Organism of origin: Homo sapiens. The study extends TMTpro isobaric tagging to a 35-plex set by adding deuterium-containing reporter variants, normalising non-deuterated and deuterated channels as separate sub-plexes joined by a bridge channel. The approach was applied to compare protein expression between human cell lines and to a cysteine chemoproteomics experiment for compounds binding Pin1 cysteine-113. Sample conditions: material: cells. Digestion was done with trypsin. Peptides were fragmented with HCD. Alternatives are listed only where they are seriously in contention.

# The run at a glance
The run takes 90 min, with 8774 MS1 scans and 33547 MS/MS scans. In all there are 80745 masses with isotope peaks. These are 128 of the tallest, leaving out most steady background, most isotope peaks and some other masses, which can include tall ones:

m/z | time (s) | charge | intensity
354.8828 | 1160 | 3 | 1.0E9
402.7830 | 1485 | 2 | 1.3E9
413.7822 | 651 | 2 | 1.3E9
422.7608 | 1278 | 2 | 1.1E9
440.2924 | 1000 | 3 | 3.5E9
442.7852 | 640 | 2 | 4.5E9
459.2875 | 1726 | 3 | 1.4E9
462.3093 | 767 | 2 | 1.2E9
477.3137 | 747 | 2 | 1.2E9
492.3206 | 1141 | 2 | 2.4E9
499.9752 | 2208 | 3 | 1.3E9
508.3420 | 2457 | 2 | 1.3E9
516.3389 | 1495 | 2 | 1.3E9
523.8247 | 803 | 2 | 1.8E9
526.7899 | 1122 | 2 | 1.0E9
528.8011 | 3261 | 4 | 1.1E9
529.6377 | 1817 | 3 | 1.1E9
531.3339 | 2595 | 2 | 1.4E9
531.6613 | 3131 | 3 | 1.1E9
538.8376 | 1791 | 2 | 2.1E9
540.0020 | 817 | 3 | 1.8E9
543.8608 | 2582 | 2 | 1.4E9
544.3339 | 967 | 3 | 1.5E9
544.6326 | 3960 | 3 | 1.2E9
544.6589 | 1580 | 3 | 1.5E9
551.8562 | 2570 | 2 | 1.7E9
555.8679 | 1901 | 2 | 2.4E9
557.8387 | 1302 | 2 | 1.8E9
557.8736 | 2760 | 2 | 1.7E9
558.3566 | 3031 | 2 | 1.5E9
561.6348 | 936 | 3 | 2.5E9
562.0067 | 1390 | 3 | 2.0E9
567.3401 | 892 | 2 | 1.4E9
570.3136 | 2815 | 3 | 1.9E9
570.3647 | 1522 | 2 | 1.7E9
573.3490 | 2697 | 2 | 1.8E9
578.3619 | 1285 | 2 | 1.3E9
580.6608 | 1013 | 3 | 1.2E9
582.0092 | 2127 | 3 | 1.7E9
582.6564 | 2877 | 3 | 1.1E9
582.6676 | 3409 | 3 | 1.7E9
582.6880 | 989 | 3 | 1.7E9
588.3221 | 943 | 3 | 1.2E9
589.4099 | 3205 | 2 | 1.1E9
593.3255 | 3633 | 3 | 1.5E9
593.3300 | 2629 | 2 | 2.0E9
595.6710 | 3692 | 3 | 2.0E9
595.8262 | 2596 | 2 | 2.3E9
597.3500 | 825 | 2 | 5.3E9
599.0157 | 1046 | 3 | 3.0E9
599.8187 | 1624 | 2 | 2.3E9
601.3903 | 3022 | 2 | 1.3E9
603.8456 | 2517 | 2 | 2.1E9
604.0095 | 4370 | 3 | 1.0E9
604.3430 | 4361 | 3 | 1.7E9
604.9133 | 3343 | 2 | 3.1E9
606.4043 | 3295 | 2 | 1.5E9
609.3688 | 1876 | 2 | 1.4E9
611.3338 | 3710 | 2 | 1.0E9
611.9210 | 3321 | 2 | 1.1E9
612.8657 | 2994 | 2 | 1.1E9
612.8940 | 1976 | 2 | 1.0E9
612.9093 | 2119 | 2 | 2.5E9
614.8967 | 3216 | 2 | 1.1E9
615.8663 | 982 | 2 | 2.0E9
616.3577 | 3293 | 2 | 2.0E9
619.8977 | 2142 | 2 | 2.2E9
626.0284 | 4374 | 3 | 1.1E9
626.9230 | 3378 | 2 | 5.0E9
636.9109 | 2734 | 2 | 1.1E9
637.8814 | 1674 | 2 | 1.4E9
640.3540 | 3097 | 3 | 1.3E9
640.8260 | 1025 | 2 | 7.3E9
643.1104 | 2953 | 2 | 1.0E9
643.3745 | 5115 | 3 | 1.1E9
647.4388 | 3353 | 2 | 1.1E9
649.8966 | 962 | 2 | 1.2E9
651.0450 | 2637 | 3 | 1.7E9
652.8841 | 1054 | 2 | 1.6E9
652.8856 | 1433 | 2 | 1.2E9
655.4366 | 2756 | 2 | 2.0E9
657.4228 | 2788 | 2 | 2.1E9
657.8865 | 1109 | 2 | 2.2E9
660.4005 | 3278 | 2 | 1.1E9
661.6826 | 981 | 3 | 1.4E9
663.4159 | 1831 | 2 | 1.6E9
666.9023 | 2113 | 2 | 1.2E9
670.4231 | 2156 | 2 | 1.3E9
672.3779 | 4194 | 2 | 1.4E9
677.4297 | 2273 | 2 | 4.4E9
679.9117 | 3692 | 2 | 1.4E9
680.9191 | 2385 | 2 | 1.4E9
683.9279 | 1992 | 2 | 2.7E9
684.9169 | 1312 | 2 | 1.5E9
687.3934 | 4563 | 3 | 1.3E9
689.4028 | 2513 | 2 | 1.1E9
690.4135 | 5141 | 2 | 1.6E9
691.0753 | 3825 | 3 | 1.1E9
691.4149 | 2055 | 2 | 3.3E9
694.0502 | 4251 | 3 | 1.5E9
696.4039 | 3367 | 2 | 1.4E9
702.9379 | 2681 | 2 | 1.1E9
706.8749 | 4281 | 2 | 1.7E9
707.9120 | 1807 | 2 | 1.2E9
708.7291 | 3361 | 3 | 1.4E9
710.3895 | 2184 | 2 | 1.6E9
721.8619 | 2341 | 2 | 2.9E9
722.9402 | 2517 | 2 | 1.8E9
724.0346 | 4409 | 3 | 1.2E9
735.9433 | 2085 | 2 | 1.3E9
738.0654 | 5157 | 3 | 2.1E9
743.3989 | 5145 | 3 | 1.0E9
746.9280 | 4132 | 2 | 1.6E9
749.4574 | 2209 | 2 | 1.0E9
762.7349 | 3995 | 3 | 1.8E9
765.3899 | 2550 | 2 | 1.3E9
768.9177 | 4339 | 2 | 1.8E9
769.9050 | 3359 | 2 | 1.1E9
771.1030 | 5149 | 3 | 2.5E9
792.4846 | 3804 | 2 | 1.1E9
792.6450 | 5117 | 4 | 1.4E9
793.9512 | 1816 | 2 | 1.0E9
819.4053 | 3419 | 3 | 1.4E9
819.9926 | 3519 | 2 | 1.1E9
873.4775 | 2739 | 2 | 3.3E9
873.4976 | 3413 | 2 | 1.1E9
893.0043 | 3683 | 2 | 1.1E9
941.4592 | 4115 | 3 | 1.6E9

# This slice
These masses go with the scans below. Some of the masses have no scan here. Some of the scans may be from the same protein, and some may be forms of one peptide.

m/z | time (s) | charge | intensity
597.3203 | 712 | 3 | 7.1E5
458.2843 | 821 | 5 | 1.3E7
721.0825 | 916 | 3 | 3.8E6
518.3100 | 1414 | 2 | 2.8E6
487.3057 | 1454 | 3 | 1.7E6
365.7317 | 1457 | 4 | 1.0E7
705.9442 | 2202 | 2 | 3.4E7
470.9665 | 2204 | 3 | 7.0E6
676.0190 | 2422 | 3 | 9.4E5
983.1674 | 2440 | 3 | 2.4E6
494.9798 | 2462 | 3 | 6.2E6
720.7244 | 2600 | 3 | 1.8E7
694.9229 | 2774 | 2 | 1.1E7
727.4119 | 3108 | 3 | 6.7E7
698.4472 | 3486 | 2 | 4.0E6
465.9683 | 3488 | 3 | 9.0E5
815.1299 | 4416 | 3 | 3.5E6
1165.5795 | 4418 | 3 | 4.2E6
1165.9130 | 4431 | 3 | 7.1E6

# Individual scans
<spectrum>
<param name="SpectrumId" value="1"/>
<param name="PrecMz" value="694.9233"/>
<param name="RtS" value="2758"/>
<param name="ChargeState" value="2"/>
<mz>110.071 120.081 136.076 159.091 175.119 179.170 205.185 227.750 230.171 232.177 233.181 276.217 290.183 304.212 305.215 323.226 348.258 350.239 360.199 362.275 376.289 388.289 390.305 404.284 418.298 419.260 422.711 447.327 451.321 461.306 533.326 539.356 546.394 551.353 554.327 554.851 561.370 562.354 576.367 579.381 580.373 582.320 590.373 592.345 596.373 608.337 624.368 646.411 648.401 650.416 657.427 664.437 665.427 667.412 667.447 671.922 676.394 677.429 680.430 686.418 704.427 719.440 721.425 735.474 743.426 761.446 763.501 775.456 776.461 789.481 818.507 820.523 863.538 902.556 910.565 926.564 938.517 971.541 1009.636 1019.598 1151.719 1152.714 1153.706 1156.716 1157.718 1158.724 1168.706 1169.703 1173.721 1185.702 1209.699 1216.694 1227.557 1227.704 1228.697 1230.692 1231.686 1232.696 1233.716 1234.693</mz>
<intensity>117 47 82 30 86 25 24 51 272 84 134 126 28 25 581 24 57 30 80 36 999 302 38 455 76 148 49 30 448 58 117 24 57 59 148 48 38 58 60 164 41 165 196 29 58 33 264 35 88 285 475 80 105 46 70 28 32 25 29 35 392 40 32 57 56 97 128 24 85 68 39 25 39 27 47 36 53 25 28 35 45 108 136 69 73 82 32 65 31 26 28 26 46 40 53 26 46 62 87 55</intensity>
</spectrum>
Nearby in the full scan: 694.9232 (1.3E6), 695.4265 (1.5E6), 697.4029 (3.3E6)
Proposed peptide: no peptide assigned

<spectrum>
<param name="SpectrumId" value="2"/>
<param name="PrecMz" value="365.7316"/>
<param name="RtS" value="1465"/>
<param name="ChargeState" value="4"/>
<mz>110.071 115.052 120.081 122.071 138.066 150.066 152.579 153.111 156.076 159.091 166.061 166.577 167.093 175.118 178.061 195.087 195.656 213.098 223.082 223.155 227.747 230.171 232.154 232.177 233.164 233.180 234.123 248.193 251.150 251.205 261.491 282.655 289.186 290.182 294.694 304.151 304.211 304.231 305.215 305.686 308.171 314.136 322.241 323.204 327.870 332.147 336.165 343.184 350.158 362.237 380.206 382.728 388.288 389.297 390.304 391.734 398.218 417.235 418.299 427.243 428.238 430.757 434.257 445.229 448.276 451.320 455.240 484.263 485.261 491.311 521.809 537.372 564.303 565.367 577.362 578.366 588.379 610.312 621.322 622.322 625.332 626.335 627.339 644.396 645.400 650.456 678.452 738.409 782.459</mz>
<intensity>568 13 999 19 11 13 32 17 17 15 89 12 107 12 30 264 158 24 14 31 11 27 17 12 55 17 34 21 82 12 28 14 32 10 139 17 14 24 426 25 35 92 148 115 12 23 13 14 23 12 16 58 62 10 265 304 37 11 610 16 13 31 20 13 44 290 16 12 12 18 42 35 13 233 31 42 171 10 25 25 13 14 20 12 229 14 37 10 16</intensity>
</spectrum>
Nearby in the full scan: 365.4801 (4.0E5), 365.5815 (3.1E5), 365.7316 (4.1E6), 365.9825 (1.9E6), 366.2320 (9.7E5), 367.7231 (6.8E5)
Proposed peptide: (tmtpro)-IFIHGHK(tmtpro) (prob. 0.99)
Assigned peaks:
- immonium H, 110.071
- immonium F, 120.081
- int(HG-CO), 167.093
- int(HG), 195.087
- int(IH-CO), 223.155
- int(IH), 251.150
- y4+++, 261.491
- y2++, 294.694
- cleaved tag, 305.215
- int(IHG), 308.171
- y3++, 323.204
- int(HGH), 332.147
- a1, 390.304
- y4++, 391.734
- int(FIH), 398.218
- b1, 418.299
- int(IHGH), 445.229
- y5++, 448.276
- y1, 451.320
- int(FIHG), 455.240
- y6++, 521.809
- a2, 537.372
- b2, 565.367
- y2, 588.379
- y3, 645.400
- a3, 650.456
- b3, 678.452
- y4, 782.459

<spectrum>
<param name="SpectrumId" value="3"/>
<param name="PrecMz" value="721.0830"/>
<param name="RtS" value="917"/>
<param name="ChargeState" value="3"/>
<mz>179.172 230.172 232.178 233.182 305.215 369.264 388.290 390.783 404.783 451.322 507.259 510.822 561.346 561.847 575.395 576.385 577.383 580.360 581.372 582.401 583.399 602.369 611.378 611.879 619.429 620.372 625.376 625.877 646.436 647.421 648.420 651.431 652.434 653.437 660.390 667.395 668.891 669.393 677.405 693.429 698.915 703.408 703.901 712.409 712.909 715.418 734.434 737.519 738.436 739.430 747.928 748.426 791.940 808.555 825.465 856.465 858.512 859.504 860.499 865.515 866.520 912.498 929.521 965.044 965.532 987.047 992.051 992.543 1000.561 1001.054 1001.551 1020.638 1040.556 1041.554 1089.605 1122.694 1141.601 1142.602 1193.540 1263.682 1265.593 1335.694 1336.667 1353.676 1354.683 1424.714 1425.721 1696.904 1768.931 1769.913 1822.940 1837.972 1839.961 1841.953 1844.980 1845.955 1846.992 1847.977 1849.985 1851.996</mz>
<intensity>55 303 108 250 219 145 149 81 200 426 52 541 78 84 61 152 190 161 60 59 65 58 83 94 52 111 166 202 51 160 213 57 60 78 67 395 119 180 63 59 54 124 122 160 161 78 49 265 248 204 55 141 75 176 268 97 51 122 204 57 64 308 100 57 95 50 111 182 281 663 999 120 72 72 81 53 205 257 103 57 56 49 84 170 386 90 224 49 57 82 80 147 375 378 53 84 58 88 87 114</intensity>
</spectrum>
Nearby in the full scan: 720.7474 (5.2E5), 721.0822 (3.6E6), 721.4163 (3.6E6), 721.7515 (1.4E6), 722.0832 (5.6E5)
Proposed peptide: (tmtpro)-K(tmtpro)APDTQSSASEK(tmtpro) (prob. 0.99)
Assigned peaks:
- cleaved tag, 305.215
- b1++, 369.264
- b2++, 404.783
- y1, 451.322
- b4++, 510.822
- b5++, 561.346
- b5++ M+1, 561.847
- y2, 580.360
- b6++, 625.376
- b6++ M+1, 625.877
- y3, 667.395
- b7++, 668.891
- b7++ M+1, 669.393
- b8-H2O++, 703.408
- b8-NH3++, 703.901
- b8++, 712.409
- b8++ M+1, 712.909
- b1, 737.519
- y4, 738.436
- b9++, 747.928
- b2, 808.555
- y5, 825.465
- y6, 912.498
- b4, 1020.638
- y7, 1040.556
- y7 M+1, 1041.554
- y8, 1141.601
- y8 M+1, 1142.602
- y10-NH3, 1336.667
- y10, 1353.676
- y11, 1424.714

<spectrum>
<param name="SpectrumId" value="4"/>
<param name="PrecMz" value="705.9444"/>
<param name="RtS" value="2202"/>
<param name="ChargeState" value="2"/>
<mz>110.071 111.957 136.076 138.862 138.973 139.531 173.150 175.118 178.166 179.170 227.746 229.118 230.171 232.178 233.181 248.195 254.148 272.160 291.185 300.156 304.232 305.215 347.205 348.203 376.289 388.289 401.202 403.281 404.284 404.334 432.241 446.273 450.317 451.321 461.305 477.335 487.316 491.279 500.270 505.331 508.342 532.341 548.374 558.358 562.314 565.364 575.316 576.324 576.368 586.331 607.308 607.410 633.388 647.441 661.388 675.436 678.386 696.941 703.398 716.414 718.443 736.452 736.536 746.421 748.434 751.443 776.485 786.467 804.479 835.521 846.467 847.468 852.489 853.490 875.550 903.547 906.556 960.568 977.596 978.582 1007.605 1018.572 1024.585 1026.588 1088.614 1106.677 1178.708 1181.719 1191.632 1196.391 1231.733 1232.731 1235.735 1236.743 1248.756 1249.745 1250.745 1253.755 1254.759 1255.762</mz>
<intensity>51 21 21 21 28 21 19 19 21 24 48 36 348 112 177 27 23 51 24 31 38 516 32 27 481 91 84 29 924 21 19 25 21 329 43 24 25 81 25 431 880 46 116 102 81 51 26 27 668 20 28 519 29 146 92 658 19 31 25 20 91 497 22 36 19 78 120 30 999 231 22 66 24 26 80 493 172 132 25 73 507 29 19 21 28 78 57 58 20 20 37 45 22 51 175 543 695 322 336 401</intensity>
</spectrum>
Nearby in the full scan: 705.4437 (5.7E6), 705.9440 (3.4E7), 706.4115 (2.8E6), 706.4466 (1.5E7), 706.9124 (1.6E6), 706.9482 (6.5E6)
Proposed peptide: (tmtpro)-VTAVEVGK(tmtpro) (prob. 0.99)
Assigned peaks:
- int(VE), 229.118
- int(TAV-H2O), 254.148
- int(TAV), 272.160
- int(AVE), 300.156
- cleaved tag, 305.215
- a1, 376.289
- int(TAVE), 401.202
- b1, 404.284
- y1, 451.321
- a2, 477.335
- b2-H2O, 487.316
- b2, 505.331
- y2, 508.342
- a3, 548.374
- b3-H2O, 558.358
- b3, 576.368
- y3, 607.410
- a4, 647.441
- b4, 675.436
- precursor-H2O++, 696.941
- y4-H2O, 718.443
- y4, 736.452
- a5, 776.485
- b5-H2O, 786.467
- b5, 804.479
- y5, 835.521
- a6, 875.550
- b6, 903.547
- y6, 906.556
- b7, 960.568
- y7, 1007.605

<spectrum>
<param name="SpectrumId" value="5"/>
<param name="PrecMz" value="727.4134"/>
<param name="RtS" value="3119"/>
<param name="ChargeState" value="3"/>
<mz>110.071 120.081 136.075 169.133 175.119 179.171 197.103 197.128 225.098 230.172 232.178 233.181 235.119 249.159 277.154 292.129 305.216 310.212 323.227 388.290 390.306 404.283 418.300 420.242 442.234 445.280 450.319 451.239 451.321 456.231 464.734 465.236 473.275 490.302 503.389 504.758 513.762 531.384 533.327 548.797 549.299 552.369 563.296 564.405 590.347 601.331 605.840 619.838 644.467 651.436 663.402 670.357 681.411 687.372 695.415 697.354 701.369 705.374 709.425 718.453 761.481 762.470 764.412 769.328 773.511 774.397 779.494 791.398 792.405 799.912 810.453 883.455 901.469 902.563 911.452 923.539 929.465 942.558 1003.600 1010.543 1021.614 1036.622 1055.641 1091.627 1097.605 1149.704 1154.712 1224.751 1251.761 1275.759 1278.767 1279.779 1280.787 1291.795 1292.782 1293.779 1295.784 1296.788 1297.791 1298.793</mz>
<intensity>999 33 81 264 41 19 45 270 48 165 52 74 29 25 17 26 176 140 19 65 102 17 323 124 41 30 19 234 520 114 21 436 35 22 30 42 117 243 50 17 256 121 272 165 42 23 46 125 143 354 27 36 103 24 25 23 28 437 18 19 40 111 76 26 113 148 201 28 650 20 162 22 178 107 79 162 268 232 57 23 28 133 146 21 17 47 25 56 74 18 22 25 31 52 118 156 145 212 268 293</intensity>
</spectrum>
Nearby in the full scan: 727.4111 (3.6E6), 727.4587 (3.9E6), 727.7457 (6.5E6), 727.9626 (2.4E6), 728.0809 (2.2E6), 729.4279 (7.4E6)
Proposed peptide: (tmtpro)-DLGDSHPVLYQSLK(tmtpro) (prob. 0.99)
Assigned peaks:
- immonium H, 110.071
- immonium Y, 136.075
- int(PV-CO), 169.133
- int(SH-CO), 197.103
- int(PV), 197.128
- int(SH), 225.098
- int(HP), 235.119
- int(LY-CO), 249.159
- int(LY), 277.154
- int(YQ), 292.129
- cleaved tag, 305.216
- int(PVL), 310.212
- b1, 420.242
- y1, 451.321
- b6-H2O++, 456.231
- b6++, 465.236
- int(PVLY), 473.275
- b7-H2O++, 504.758
- b7++, 513.762
- b2, 533.327
- b8++, 563.296
- y2, 564.405
- b3, 590.347
- int(PVLYQ), 601.331
- b9++, 619.838
- y3, 651.436
- b10++, 701.369
- b4, 705.374
- y4-H2O, 761.481
- y4-NH3, 762.470
- a5, 764.412
- b5-H2O, 774.397
- y4, 779.494
- b5, 792.405
- b12-H2O++, 799.912
- a6, 901.469
- b6-H2O, 911.452
- b6, 929.465
- y5, 942.558
- y6, 1055.641
- y7, 1154.712
- y8, 1251.761

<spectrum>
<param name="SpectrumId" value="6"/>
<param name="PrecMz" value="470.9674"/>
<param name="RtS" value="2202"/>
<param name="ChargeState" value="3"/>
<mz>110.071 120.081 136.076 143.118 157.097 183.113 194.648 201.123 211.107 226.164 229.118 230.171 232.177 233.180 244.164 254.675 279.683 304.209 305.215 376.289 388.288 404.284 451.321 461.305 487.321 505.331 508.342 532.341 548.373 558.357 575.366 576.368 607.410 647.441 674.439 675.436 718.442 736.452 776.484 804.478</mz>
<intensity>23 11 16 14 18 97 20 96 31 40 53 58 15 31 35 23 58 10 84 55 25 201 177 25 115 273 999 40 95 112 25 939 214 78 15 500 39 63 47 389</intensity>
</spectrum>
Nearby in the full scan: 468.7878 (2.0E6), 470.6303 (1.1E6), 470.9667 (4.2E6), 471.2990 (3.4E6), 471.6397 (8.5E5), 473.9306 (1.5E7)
The same neutral mass as scan 4, in a different charge state and at about the same time. The peaks in common include scan 4's b2, b3, b4, b5, y1, y2, y3 and y4.
Proposed peptide: (tmtpro)-VTAVEVGK(tmtpro) (prob. 0.99)
Assigned peaks:
- int(VG), 157.097
- int(VE-CO), 201.123
- int(VE-H2O), 211.107
- y1++, 226.164
- int(VE), 229.118
- y2++, 254.675
- y3++, 304.209
- cleaved tag, 305.215
- a1, 376.289
- b1, 404.284
- y1, 451.321
- b2-H2O, 487.321
- b2, 505.331
- y2, 508.342
- a3, 548.373
- b3-H2O, 558.357
- b3, 576.368
- y3, 607.410
- a4, 647.441
- b4, 675.436
- y4-H2O, 718.442
- y4, 736.452
- a5, 776.484
- b5, 804.478

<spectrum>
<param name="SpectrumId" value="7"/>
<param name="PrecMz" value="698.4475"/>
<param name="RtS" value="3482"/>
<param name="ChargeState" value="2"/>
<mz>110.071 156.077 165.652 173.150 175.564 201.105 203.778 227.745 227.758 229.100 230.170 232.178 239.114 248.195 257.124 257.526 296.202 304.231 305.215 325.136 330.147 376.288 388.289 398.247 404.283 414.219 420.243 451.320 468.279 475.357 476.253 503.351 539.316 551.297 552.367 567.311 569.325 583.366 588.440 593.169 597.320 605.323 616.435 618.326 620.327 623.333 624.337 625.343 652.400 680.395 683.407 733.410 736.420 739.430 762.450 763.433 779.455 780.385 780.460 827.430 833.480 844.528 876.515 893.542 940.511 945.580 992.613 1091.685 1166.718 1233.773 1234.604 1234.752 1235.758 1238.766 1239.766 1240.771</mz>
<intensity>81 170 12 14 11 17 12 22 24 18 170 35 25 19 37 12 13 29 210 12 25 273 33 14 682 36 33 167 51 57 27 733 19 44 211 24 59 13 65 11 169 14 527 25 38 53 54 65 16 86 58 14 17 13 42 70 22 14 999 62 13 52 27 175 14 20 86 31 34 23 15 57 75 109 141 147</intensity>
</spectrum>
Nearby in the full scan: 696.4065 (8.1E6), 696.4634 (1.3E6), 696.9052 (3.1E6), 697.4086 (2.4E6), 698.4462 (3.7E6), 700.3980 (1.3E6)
Proposed peptide: (tmtpro)-VVLPMTK(tmtpro) (prob. 0.99)
Assigned peaks:
- int(PM-CO), 201.105
- int(PM), 229.100
- cleaved tag, 305.215
- int(PMT), 330.147
- a1, 376.288
- b1, 404.283
- y1, 451.320
- a2, 475.357
- b2, 503.351
- y2, 552.367
- a3, 588.440
- b3, 616.435
- y3, 683.407
- y4-H2O, 762.450
- y4-NH3, 763.433
- y4, 780.460
- b5, 844.528
- y5-NH3, 876.515
- y5, 893.542
- b6, 945.580
- y6, 992.613

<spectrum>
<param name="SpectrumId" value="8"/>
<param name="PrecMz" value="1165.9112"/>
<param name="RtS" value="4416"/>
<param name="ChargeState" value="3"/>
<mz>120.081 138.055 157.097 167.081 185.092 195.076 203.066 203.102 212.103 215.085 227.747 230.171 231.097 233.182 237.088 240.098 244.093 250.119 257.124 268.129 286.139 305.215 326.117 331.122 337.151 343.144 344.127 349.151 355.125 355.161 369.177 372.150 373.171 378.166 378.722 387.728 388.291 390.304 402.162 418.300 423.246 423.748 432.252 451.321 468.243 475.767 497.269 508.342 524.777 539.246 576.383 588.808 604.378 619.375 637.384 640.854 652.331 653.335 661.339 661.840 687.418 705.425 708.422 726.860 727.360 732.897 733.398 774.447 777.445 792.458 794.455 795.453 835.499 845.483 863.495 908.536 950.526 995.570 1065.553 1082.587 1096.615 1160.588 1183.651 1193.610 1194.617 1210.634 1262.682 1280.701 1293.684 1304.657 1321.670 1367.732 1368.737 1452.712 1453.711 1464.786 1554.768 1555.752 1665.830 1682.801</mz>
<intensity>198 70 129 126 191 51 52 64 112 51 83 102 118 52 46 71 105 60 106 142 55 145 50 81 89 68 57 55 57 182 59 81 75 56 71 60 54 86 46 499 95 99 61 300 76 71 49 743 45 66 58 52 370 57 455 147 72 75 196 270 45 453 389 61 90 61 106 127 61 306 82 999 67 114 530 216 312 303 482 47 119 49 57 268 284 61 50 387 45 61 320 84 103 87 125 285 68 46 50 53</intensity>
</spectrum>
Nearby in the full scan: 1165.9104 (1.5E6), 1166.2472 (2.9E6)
Proposed peptide: (tmtpro)-LWTSASDQQMTEFSNPSPSTSISAEGK(tmtpro) isolated at M+1 (prob. 0.55) or (tmtpro)-LWTSASDQQMTEFSN(deam)PSPSTSISAEGK(tmtpro) (prob. 0.35)
Assigned peaks (best match):
- immonium F, 120.081
- int(PS-CO), 157.097
- int(PS-H2O), 167.081
- int(PS), 185.092
- int(SD), 203.066
- int(TE-CO), 203.102
- int(NP), 212.103
- int(TE), 231.097
- int(DQ), 244.093
- int(QQ), 257.124
- int(PST-H2O), 268.129
- int(PST), 286.139
- cleaved tag, 305.215
- int(SDQ), 331.122
- int(FSN), 349.151
- int(PSPS), 369.177
- int(DQQ), 372.150
- int(SPST), 373.171
- int(TEF), 378.166
- a1, 390.304
- int(ASDQ), 402.162
- b1, 418.300
- y1, 451.321
- y2, 508.342
- a2, 576.383
- b2, 604.378
- y3-H2O, 619.375
- y3, 637.384
- y10++, 640.854
- b3-H2O, 687.418
- b3, 705.425
- y4, 708.422
- y12++, 732.897
- y12++ M+1, 733.398
- b4-H2O, 774.447
- y5-H2O, 777.445
- b4, 792.458
- y5, 795.453
- a5, 835.499
- b5-H2O, 845.483
- b5, 863.495
- y6, 908.536
- b6, 950.526
- y7, 995.570
- b7, 1065.553
- y8, 1096.615
- y9, 1183.651
- b8, 1193.610
- b8 M+1, 1194.617
- y10-H2O, 1262.682
- y10, 1280.701
- a9, 1293.684
- b9, 1321.670
- y11, 1367.732
- y11 M+1, 1368.737
- b10, 1452.712
- b10 M+1, 1453.711
- y12, 1464.786
- b12, 1682.801

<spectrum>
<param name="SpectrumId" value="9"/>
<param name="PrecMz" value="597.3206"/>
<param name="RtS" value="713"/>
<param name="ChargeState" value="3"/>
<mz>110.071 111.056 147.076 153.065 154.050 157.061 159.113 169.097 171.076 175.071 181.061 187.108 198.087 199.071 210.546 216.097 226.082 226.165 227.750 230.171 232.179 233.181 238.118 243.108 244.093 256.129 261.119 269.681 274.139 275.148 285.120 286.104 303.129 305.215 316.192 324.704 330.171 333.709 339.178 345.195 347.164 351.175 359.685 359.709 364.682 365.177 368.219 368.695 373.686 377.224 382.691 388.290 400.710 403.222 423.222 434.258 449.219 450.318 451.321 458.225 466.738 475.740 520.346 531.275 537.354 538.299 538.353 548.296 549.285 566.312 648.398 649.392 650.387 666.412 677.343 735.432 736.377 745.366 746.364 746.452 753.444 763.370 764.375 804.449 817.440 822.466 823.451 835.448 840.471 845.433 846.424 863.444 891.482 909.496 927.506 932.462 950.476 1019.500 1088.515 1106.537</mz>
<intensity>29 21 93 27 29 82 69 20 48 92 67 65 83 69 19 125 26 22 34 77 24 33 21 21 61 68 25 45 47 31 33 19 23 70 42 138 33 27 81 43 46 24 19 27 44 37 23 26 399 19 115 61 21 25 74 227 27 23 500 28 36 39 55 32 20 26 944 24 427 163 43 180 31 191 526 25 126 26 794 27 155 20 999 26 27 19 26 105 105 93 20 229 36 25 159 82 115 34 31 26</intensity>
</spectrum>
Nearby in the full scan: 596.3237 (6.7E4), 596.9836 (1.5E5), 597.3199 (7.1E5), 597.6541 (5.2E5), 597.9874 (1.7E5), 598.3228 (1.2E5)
Proposed peptide: (tmtpro)-EDQSVSSSQSK(tmtpro) (prob. 0.99)
Assigned peaks:
- int(SS-CO), 147.076
- int(SS-H2O), 157.061
- int(SV-CO), 159.113
- int(SV-H2O), 169.097
- int(SS), 175.071
- int(SV), 187.108
- int(QS-H2O), 198.087
- int(QS), 216.097
- y1++, 226.165
- int(DQ), 244.093
- int(SVS-H2O), 256.129
- y2++, 269.681
- int(SVS), 274.139
- int(SSQ-H2O), 285.120
- int(SSQ), 303.129
- cleaved tag, 305.215
- y3-H2O++, 324.704
- y3++, 333.709
- y4-H2O++, 368.219
- y4++, 377.224
- b1, 434.258
- y1, 451.321
- y2-H2O, 520.346
- b2-H2O, 531.275
- y2, 538.353
- b2, 549.285
- y3-H2O, 648.398
- y3, 666.412
- b3, 677.343
- y4-H2O, 735.432
- a4, 736.377
- b4-H2O, 746.364
- y4, 753.444
- b4, 764.375
- y5-H2O, 822.466
- y5-NH3, 823.451
- a5, 835.448
- y5, 840.471
- b5-H2O, 845.433
- b5-NH3, 846.424
- b5, 863.444
- y6-H2O, 909.496
- y6, 927.506
- b6-H2O, 932.462
- b6, 950.476
- b7-H2O, 1019.500
- b8-H2O, 1106.537

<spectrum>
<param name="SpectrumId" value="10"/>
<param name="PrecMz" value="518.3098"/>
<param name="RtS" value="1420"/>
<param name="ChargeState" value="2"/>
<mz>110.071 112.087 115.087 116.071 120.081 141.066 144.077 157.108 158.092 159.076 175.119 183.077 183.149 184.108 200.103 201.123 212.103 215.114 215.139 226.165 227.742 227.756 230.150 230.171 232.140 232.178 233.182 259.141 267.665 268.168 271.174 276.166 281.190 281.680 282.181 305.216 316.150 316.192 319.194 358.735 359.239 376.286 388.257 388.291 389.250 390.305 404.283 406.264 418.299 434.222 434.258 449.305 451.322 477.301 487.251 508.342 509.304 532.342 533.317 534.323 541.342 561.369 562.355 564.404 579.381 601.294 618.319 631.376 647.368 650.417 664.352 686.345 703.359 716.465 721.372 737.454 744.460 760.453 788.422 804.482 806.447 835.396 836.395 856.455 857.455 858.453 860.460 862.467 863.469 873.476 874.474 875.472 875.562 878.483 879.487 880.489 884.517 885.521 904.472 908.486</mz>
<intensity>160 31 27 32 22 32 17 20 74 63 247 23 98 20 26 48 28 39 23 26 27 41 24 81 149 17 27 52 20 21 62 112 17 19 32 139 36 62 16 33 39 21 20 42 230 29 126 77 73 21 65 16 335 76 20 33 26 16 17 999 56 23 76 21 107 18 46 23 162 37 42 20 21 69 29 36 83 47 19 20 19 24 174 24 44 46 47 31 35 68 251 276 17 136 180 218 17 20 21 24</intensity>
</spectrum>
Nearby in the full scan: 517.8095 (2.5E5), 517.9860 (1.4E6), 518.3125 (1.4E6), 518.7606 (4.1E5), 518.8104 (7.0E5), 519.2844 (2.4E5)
Proposed peptide: (tmtpro)-LGGDLTR (prob. 0.95)
Assigned peaks:
- immonium R-NH3, 112.087
- y1-H2O, 157.108
- y1-NH3, 158.092
- y1, 175.119
- y2-NH3, 259.141
- y2, 276.166
- cleaved tag, 305.216
- y3, 389.250
- a1, 390.305
- b1, 418.299
- y4-NH3, 487.251
- precursor-H2O++, 509.304
- b3, 532.342
- y6-NH3, 601.294
- y6, 618.319
- b4, 647.368
- b5, 760.453

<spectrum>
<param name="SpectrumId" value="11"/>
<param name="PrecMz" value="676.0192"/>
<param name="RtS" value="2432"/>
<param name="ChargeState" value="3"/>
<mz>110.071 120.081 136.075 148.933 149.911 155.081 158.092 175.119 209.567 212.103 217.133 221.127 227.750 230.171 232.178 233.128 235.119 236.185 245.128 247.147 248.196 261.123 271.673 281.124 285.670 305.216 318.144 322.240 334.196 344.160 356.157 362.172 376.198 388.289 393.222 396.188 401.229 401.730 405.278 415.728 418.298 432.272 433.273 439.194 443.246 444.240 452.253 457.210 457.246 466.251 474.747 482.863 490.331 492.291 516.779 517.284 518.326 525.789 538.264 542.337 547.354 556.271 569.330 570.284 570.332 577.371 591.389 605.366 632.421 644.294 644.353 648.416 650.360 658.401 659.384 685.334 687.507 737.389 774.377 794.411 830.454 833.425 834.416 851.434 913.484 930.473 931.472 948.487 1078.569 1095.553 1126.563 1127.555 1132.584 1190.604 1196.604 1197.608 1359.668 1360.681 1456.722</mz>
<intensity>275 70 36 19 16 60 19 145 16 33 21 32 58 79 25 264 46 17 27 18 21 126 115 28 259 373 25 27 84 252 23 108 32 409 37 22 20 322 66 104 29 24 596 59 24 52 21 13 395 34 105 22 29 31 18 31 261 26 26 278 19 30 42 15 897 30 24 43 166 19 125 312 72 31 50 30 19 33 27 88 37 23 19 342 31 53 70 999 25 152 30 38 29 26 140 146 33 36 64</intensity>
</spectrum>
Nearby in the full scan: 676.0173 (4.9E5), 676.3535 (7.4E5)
Proposed peptide: (tmtpro)-QHPYTFPGGSGTVFAR (prob. 0.99)
Assigned peaks:
- immonium H, 110.071
- immonium F, 120.081
- immonium Y, 136.075
- int(PG), 155.081
- y1-NH3, 158.092
- y1, 175.119
- int(PGG), 212.103
- int(FP-CO), 217.133
- int(PY-CO), 233.128
- int(HP), 235.119
- int(FP), 245.128
- int(PY), 261.123
- b2++, 285.670
- cleaved tag, 305.216
- b3++, 334.196
- int(PYT-H2O), 344.160
- int(PGGSG), 356.157
- int(PYT), 362.172
- y3-NH3, 376.198
- y3, 393.222
- a1, 405.278
- b4++, 415.728
- b1, 433.273
- b5-H2O++, 457.246
- b5++, 466.251
- y10++, 474.747
- y4, 492.291
- a2, 542.337
- b2, 570.332
- y6, 650.360
- y7, 737.389
- y8, 794.411
- b4, 830.454
- y9-H2O, 833.425
- y9-NH3, 834.416
- y9, 851.434
- b5-H2O, 913.484
- y10-H2O, 930.473
- y10-NH3, 931.472
- y10, 948.487
- b6, 1078.569
- y11, 1095.553
- y12, 1196.604
- y12 M+1, 1197.608
- y13, 1359.668
- y13 M+1, 1360.681
- y14, 1456.722

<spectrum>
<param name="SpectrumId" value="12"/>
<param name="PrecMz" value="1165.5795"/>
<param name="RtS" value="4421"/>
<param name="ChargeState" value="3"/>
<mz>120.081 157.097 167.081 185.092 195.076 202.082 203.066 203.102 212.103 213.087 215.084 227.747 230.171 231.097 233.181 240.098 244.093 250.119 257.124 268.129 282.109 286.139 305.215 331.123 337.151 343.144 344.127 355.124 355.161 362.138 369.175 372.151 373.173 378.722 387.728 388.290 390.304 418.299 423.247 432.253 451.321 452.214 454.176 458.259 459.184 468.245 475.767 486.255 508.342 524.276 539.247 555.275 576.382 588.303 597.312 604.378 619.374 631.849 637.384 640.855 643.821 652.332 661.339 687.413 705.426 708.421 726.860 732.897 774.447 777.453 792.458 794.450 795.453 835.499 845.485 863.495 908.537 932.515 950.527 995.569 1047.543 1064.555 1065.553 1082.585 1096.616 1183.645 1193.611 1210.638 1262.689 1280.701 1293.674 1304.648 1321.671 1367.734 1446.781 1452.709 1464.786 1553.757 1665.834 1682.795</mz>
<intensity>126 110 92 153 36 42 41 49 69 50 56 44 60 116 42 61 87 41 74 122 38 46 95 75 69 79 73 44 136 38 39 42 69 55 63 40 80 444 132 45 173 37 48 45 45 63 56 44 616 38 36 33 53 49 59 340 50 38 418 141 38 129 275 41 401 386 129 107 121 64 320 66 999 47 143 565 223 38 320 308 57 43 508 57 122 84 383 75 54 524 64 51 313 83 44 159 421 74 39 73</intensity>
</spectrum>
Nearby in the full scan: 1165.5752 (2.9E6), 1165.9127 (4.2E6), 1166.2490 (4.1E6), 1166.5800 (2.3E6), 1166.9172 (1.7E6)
Proposed peptide: (tmtpro)-LWTSASDQQMTEFSNPSPSTSISAEGK(tmtpro) (prob. 0.99)
Assigned peaks:
- immonium F, 120.081
- int(PS-CO), 157.097
- int(PS-H2O), 167.081
- int(PS), 185.092
- int(SN), 202.082
- int(SD), 203.066
- int(TE-CO), 203.102
- int(NP), 212.103
- int(TE-H2O), 213.087
- int(TE), 231.097
- int(DQ), 244.093
- int(QQ), 257.124
- int(PST-H2O), 268.129
- int(PST), 286.139
- cleaved tag, 305.215
- int(SDQ), 331.123
- int(MTE-H2O), 344.127
- int(MTE), 362.138
- int(PSPS), 369.175
- int(DQQ), 372.151
- int(SPST), 373.173
- a1, 390.304
- b1, 418.299
- y1, 451.321
- int(SDQQ), 459.184
- int(PSTSI), 486.255
- y2, 508.342
- a2, 576.382
- b2, 604.378
- y3-H2O, 619.374
- y10-H2O++, 631.849
- y3, 637.384
- y10++, 640.855
- b3-H2O, 687.413
- b3, 705.426
- y4, 708.421
- y12++, 732.897
- b4-H2O, 774.447
- b4, 792.458
- y5, 795.453
- a5, 835.499
- b5-H2O, 845.485
- b5, 863.495
- y6, 908.537
- b6-H2O, 932.515
- b6, 950.527
- y7, 995.569
- b7-H2O, 1047.543
- b7, 1065.553
- y8, 1096.616
- y9, 1183.645
- b8, 1193.611
- y10-H2O, 1262.689
- y10, 1280.701
- a9, 1293.674
- b9-NH3, 1304.648
- b9, 1321.671
- y11, 1367.734
- y12-H2O, 1446.781
- b10, 1452.709
- y12, 1464.786
- b11, 1553.757
- b12, 1682.795

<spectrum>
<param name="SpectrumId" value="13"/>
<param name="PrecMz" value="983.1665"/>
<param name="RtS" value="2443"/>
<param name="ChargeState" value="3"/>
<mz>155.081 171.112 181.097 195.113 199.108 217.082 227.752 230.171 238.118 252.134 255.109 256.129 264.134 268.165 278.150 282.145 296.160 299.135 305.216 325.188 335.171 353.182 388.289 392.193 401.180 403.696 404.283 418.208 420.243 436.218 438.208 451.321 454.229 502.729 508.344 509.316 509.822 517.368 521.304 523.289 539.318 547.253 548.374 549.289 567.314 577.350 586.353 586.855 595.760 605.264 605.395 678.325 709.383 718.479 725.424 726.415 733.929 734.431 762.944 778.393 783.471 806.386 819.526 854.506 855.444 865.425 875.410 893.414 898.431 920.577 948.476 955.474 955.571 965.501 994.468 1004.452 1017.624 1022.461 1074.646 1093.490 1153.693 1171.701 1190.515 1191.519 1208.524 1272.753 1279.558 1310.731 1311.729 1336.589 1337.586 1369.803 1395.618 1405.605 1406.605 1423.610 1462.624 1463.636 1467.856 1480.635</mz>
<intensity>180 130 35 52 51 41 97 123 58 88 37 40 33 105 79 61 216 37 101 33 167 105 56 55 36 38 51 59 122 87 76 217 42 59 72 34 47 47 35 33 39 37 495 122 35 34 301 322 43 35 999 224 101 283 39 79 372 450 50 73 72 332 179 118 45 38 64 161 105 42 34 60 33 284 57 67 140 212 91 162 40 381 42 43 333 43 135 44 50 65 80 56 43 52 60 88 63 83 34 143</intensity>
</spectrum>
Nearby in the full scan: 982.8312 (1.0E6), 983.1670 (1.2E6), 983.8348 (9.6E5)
Proposed peptide: (tmtpro)-DEEQSEADAGSGPPTPGPTTLGPK(tmtpro) isolated at M+1 (prob. 0.99)
Assigned peaks:
- int(GP), 155.081
- int(LG), 171.112
- int(PT-H2O), 181.097
- int(PP), 195.113
- int(PT), 199.108
- int(SE), 217.082
- int(TPG-H2O), 238.118
- int(GPP), 252.134
- int(TPG), 256.129
- int(LGP), 268.165
- int(PPT-H2O), 278.150
- int(PPT), 296.160
- int(GSGP), 299.135
- cleaved tag, 305.216
- int(GPPT), 353.182
- b1, 420.243
- y1, 451.321
- int(PGPTT), 454.229
- y7++, 509.316
- y7++ M+1, 509.822
- y2, 548.374
- b2, 549.289
- int(PGPTTL), 567.314
- y9-H2O++, 577.350
- y9++, 586.353
- y9++ M+1, 586.855
- y3, 605.395
- b3, 678.325
- y4, 718.479
- y12-NH3++, 725.424
- y12++, 733.929
- y12++ M+1, 734.431
- a4, 778.393
- b4, 806.386
- y5, 819.526
- a5, 865.425
- b5-H2O, 875.410
- b5, 893.414
- y6, 920.577
- a6, 994.468
- b6-H2O, 1004.452
- y7, 1017.624
- b6, 1022.461
- y8, 1074.646
- b7, 1093.490
- y9-H2O, 1153.693
- y9, 1171.701
- b8-H2O, 1190.515
- b8-H2O M+1, 1191.519
- b8, 1208.524
- y10, 1272.753
- b9, 1279.558
- b10, 1336.589
- b10 M+1, 1337.586
- y11, 1369.803
- a11, 1395.618
- b11-H2O, 1405.605
- b11-NH3, 1406.605
- b11, 1423.610
- b12-H2O, 1462.624
- b12-H2O M+1, 1463.636
- b12, 1480.635

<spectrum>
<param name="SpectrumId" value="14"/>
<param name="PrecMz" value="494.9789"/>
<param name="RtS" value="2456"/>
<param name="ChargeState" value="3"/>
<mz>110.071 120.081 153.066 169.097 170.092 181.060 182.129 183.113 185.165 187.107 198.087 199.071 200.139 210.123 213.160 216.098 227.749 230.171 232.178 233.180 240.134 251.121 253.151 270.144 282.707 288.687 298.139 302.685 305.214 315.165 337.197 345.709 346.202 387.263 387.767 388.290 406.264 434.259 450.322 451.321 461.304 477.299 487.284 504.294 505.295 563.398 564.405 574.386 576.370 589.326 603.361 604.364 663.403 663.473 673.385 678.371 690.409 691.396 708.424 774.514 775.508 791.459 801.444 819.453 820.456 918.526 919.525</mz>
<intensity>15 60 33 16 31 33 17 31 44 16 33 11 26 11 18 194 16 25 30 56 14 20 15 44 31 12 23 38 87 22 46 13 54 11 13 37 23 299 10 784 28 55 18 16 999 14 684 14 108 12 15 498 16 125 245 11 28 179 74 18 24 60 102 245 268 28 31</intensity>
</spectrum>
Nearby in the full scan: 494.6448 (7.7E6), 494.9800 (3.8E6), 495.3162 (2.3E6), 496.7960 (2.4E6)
Proposed peptide: (tmtpro)-EAVSQVLK(tmtpro) isolated at M+1 (prob. 0.99)
Assigned peaks:
- int(VS-H2O), 169.097
- int(VL-CO), 185.165
- int(VS), 187.107
- int(SQ-H2O), 198.087
- int(VL), 213.160
- int(SQ), 216.098
- y2++, 282.707
- cleaved tag, 305.214
- int(VSQ), 315.165
- a1, 406.264
- b1, 434.259
- y1, 451.321
- a2, 477.299
- b2-H2O, 487.284
- b2, 505.295
- y2, 564.405
- a3, 576.370
- b3, 604.364
- a4, 663.403
- y3, 663.473
- b4-H2O, 673.385
- b4, 691.396
- a5, 791.459
- b5-H2O, 801.444
- b5, 819.453
- b5 M+1, 820.456
- b6, 918.526
- b6 M+1, 919.525

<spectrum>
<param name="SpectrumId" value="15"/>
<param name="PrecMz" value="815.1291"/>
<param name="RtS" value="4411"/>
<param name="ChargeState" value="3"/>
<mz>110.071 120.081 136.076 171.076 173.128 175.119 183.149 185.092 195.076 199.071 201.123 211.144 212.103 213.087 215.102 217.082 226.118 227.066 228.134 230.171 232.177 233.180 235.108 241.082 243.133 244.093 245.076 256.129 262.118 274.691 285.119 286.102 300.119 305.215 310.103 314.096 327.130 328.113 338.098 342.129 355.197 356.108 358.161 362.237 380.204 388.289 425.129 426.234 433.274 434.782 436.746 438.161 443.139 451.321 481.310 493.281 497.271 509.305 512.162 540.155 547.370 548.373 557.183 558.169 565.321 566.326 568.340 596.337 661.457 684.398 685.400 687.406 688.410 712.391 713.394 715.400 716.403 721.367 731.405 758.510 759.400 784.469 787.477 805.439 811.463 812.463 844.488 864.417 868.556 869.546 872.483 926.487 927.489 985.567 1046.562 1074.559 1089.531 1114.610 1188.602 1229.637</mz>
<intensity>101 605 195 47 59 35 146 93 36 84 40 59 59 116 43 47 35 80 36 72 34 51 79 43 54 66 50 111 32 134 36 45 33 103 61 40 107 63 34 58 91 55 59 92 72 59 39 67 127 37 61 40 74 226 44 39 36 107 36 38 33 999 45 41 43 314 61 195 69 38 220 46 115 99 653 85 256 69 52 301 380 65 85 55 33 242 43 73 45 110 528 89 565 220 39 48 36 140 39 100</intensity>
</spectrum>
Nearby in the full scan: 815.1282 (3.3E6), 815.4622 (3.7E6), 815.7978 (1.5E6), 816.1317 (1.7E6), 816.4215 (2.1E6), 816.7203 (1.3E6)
Proposed peptide: (tmtpro)-QYYLLEDQTVQPLPK(tmtpro) (prob. 0.99)
Assigned peaks:
- immonium Y, 136.076
- y2++, 274.691
- cleaved tag, 305.215
- int(LED), 358.161
- int(TVQP), 426.234
- b1, 433.274
- y1, 451.321
- y2, 548.373
- a2, 568.340
- b2, 596.337
- y3, 661.457
- a3, 731.405
- y4, 758.510
- b3, 759.400
- a4, 844.488
- y5-NH3, 869.546
- b4, 872.483
- b5, 985.567
- b6, 1114.610
- b7, 1229.637

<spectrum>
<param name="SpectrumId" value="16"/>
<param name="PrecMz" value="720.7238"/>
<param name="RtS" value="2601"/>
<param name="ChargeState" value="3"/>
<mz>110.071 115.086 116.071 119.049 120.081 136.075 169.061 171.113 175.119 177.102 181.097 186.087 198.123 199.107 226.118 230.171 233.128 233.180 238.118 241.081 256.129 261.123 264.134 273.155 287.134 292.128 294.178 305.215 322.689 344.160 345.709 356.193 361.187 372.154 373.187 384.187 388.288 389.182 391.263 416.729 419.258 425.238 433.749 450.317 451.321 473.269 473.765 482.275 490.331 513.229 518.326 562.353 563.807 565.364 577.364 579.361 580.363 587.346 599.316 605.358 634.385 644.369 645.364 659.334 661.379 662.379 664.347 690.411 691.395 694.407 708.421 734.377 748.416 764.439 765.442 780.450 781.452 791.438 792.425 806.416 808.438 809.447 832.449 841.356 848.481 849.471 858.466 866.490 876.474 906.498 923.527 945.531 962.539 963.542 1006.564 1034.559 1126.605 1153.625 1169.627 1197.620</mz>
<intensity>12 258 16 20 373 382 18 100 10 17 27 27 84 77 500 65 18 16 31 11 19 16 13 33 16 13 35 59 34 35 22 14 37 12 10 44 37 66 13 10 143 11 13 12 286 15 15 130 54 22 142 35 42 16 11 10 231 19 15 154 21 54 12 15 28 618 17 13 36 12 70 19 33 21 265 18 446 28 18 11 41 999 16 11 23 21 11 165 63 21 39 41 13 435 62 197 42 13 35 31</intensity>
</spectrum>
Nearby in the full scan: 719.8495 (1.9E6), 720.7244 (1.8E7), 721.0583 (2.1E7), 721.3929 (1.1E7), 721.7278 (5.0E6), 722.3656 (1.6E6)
Proposed peptide: (tmtpro)-NVSGFPQYPTGQEK(tmtpro) (prob. 0.99)
Assigned peaks:
- immonium F, 120.081
- immonium Y, 136.075
- int(PT-CO), 171.113
- int(PT-H2O), 181.097
- int(GQ), 186.087
- int(PQ-CO), 198.123
- int(PT), 199.107
- int(PQ), 226.118
- int(YP-CO), 233.128
- int(PTG-H2O), 238.118
- int(PTG), 256.129
- int(YP), 261.123
- int(QY-CO), 264.134
- int(TGQ), 287.134
- int(QY), 292.128
- cleaved tag, 305.215
- y3-H2O++, 345.709
- int(FPQ), 373.187
- int(PTGQ), 384.187
- int(PQY), 389.182
- a1, 391.263
- b1, 419.258
- y5-NH3++, 425.238
- y5++, 433.749
- y1, 451.321
- y6-H2O++, 473.269
- y6-NH3++, 473.765
- y6++, 482.275
- a2, 490.331
- int(PTGQE), 513.229
- b2, 518.326
- y2-H2O, 562.353
- y7++, 563.807
- a3, 577.364
- y2, 580.363
- b3-H2O, 587.346
- b3, 605.358
- a4, 634.385
- b4-H2O, 644.369
- b4, 662.379
- y3-H2O, 690.411
- y3-NH3, 691.395
- y3, 708.421
- y4-NH3, 748.416
- y4, 765.442
- a5, 781.452
- b5-H2O, 791.438
- b5-NH3, 792.425
- b5, 809.447
- y5-H2O, 848.481
- y5-NH3, 849.471
- y5, 866.490
- b6, 906.498
- y6-H2O, 945.531
- y6, 963.542
- a7, 1006.564
- b7, 1034.559
- y7, 1126.605
- a8, 1169.627
- b8, 1197.620

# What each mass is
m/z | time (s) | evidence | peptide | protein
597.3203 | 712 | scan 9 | (tmtpro)-EDQSVSSSQSK(tmtpro) | ARHGAP32
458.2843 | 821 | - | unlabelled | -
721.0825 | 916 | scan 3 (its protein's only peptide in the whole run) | (tmtpro)-K(tmtpro)APDTQSSASEK(tmtpro) | UTP23 (rests on one peptide)
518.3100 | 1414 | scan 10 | (tmtpro)-LGGDLTR | MORC2
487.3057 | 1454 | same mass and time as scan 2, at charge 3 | (tmtpro)-IFIHGHK(tmtpro) | MORC2
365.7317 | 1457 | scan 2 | (tmtpro)-IFIHGHK(tmtpro) | MORC2
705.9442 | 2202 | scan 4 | (tmtpro)-VTAVEVGK(tmtpro) | MORC2
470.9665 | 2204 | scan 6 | (tmtpro)-VTAVEVGK(tmtpro) | MORC2
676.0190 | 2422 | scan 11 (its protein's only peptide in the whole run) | (tmtpro)-QHPYTFPGGSGTVFAR | GALNT2 (rests on one peptide)
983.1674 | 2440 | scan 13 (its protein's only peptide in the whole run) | (tmtpro)-DEEQSEADAGSGPPTPGPTTLGPK(tmtpro) isolated at M+1 | SRCAP (rests on one peptide)
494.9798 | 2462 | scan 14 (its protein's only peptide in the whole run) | (tmtpro)-EAVSQVLK(tmtpro) isolated at M+1 | SOX9 (rests on one peptide)
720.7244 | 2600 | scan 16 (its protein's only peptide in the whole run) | (tmtpro)-NVSGFPQYPTGQEK(tmtpro) | TCF20 (rests on one peptide)
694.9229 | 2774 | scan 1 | unlabelled | -
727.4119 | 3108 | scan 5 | (tmtpro)-DLGDSHPVLYQSLK(tmtpro) | UBE3A
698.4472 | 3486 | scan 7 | (tmtpro)-VVLPMTK(tmtpro) | RANBP6
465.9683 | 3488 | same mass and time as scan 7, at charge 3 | (tmtpro)-VVLPMTK(tmtpro) | RANBP6
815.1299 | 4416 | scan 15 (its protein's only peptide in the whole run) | (tmtpro)-QYYLLEDQTVQPLPK(tmtpro) | MCRS1 (rests on one peptide)
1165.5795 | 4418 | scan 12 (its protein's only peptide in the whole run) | (tmtpro)-LWTSASDQQMTEFSNPSPSTSISAEGK(tmtpro) | NDC1 (rests on one peptide)
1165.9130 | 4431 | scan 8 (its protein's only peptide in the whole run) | (tmtpro)-LWTSASDQQMTEFSNPSPSTSISAEGK(tmtpro) isolated at M+1 (modification uncertain) | NDC1 (rests on one peptide)

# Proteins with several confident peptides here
- Scans 2, 4, 6 and 10: 3 peptides of ATPase MORC2 (MORC2, Q9Y6X9). These scans cover residues 255-261, 320-326 and 812-819 of its 1032 residues.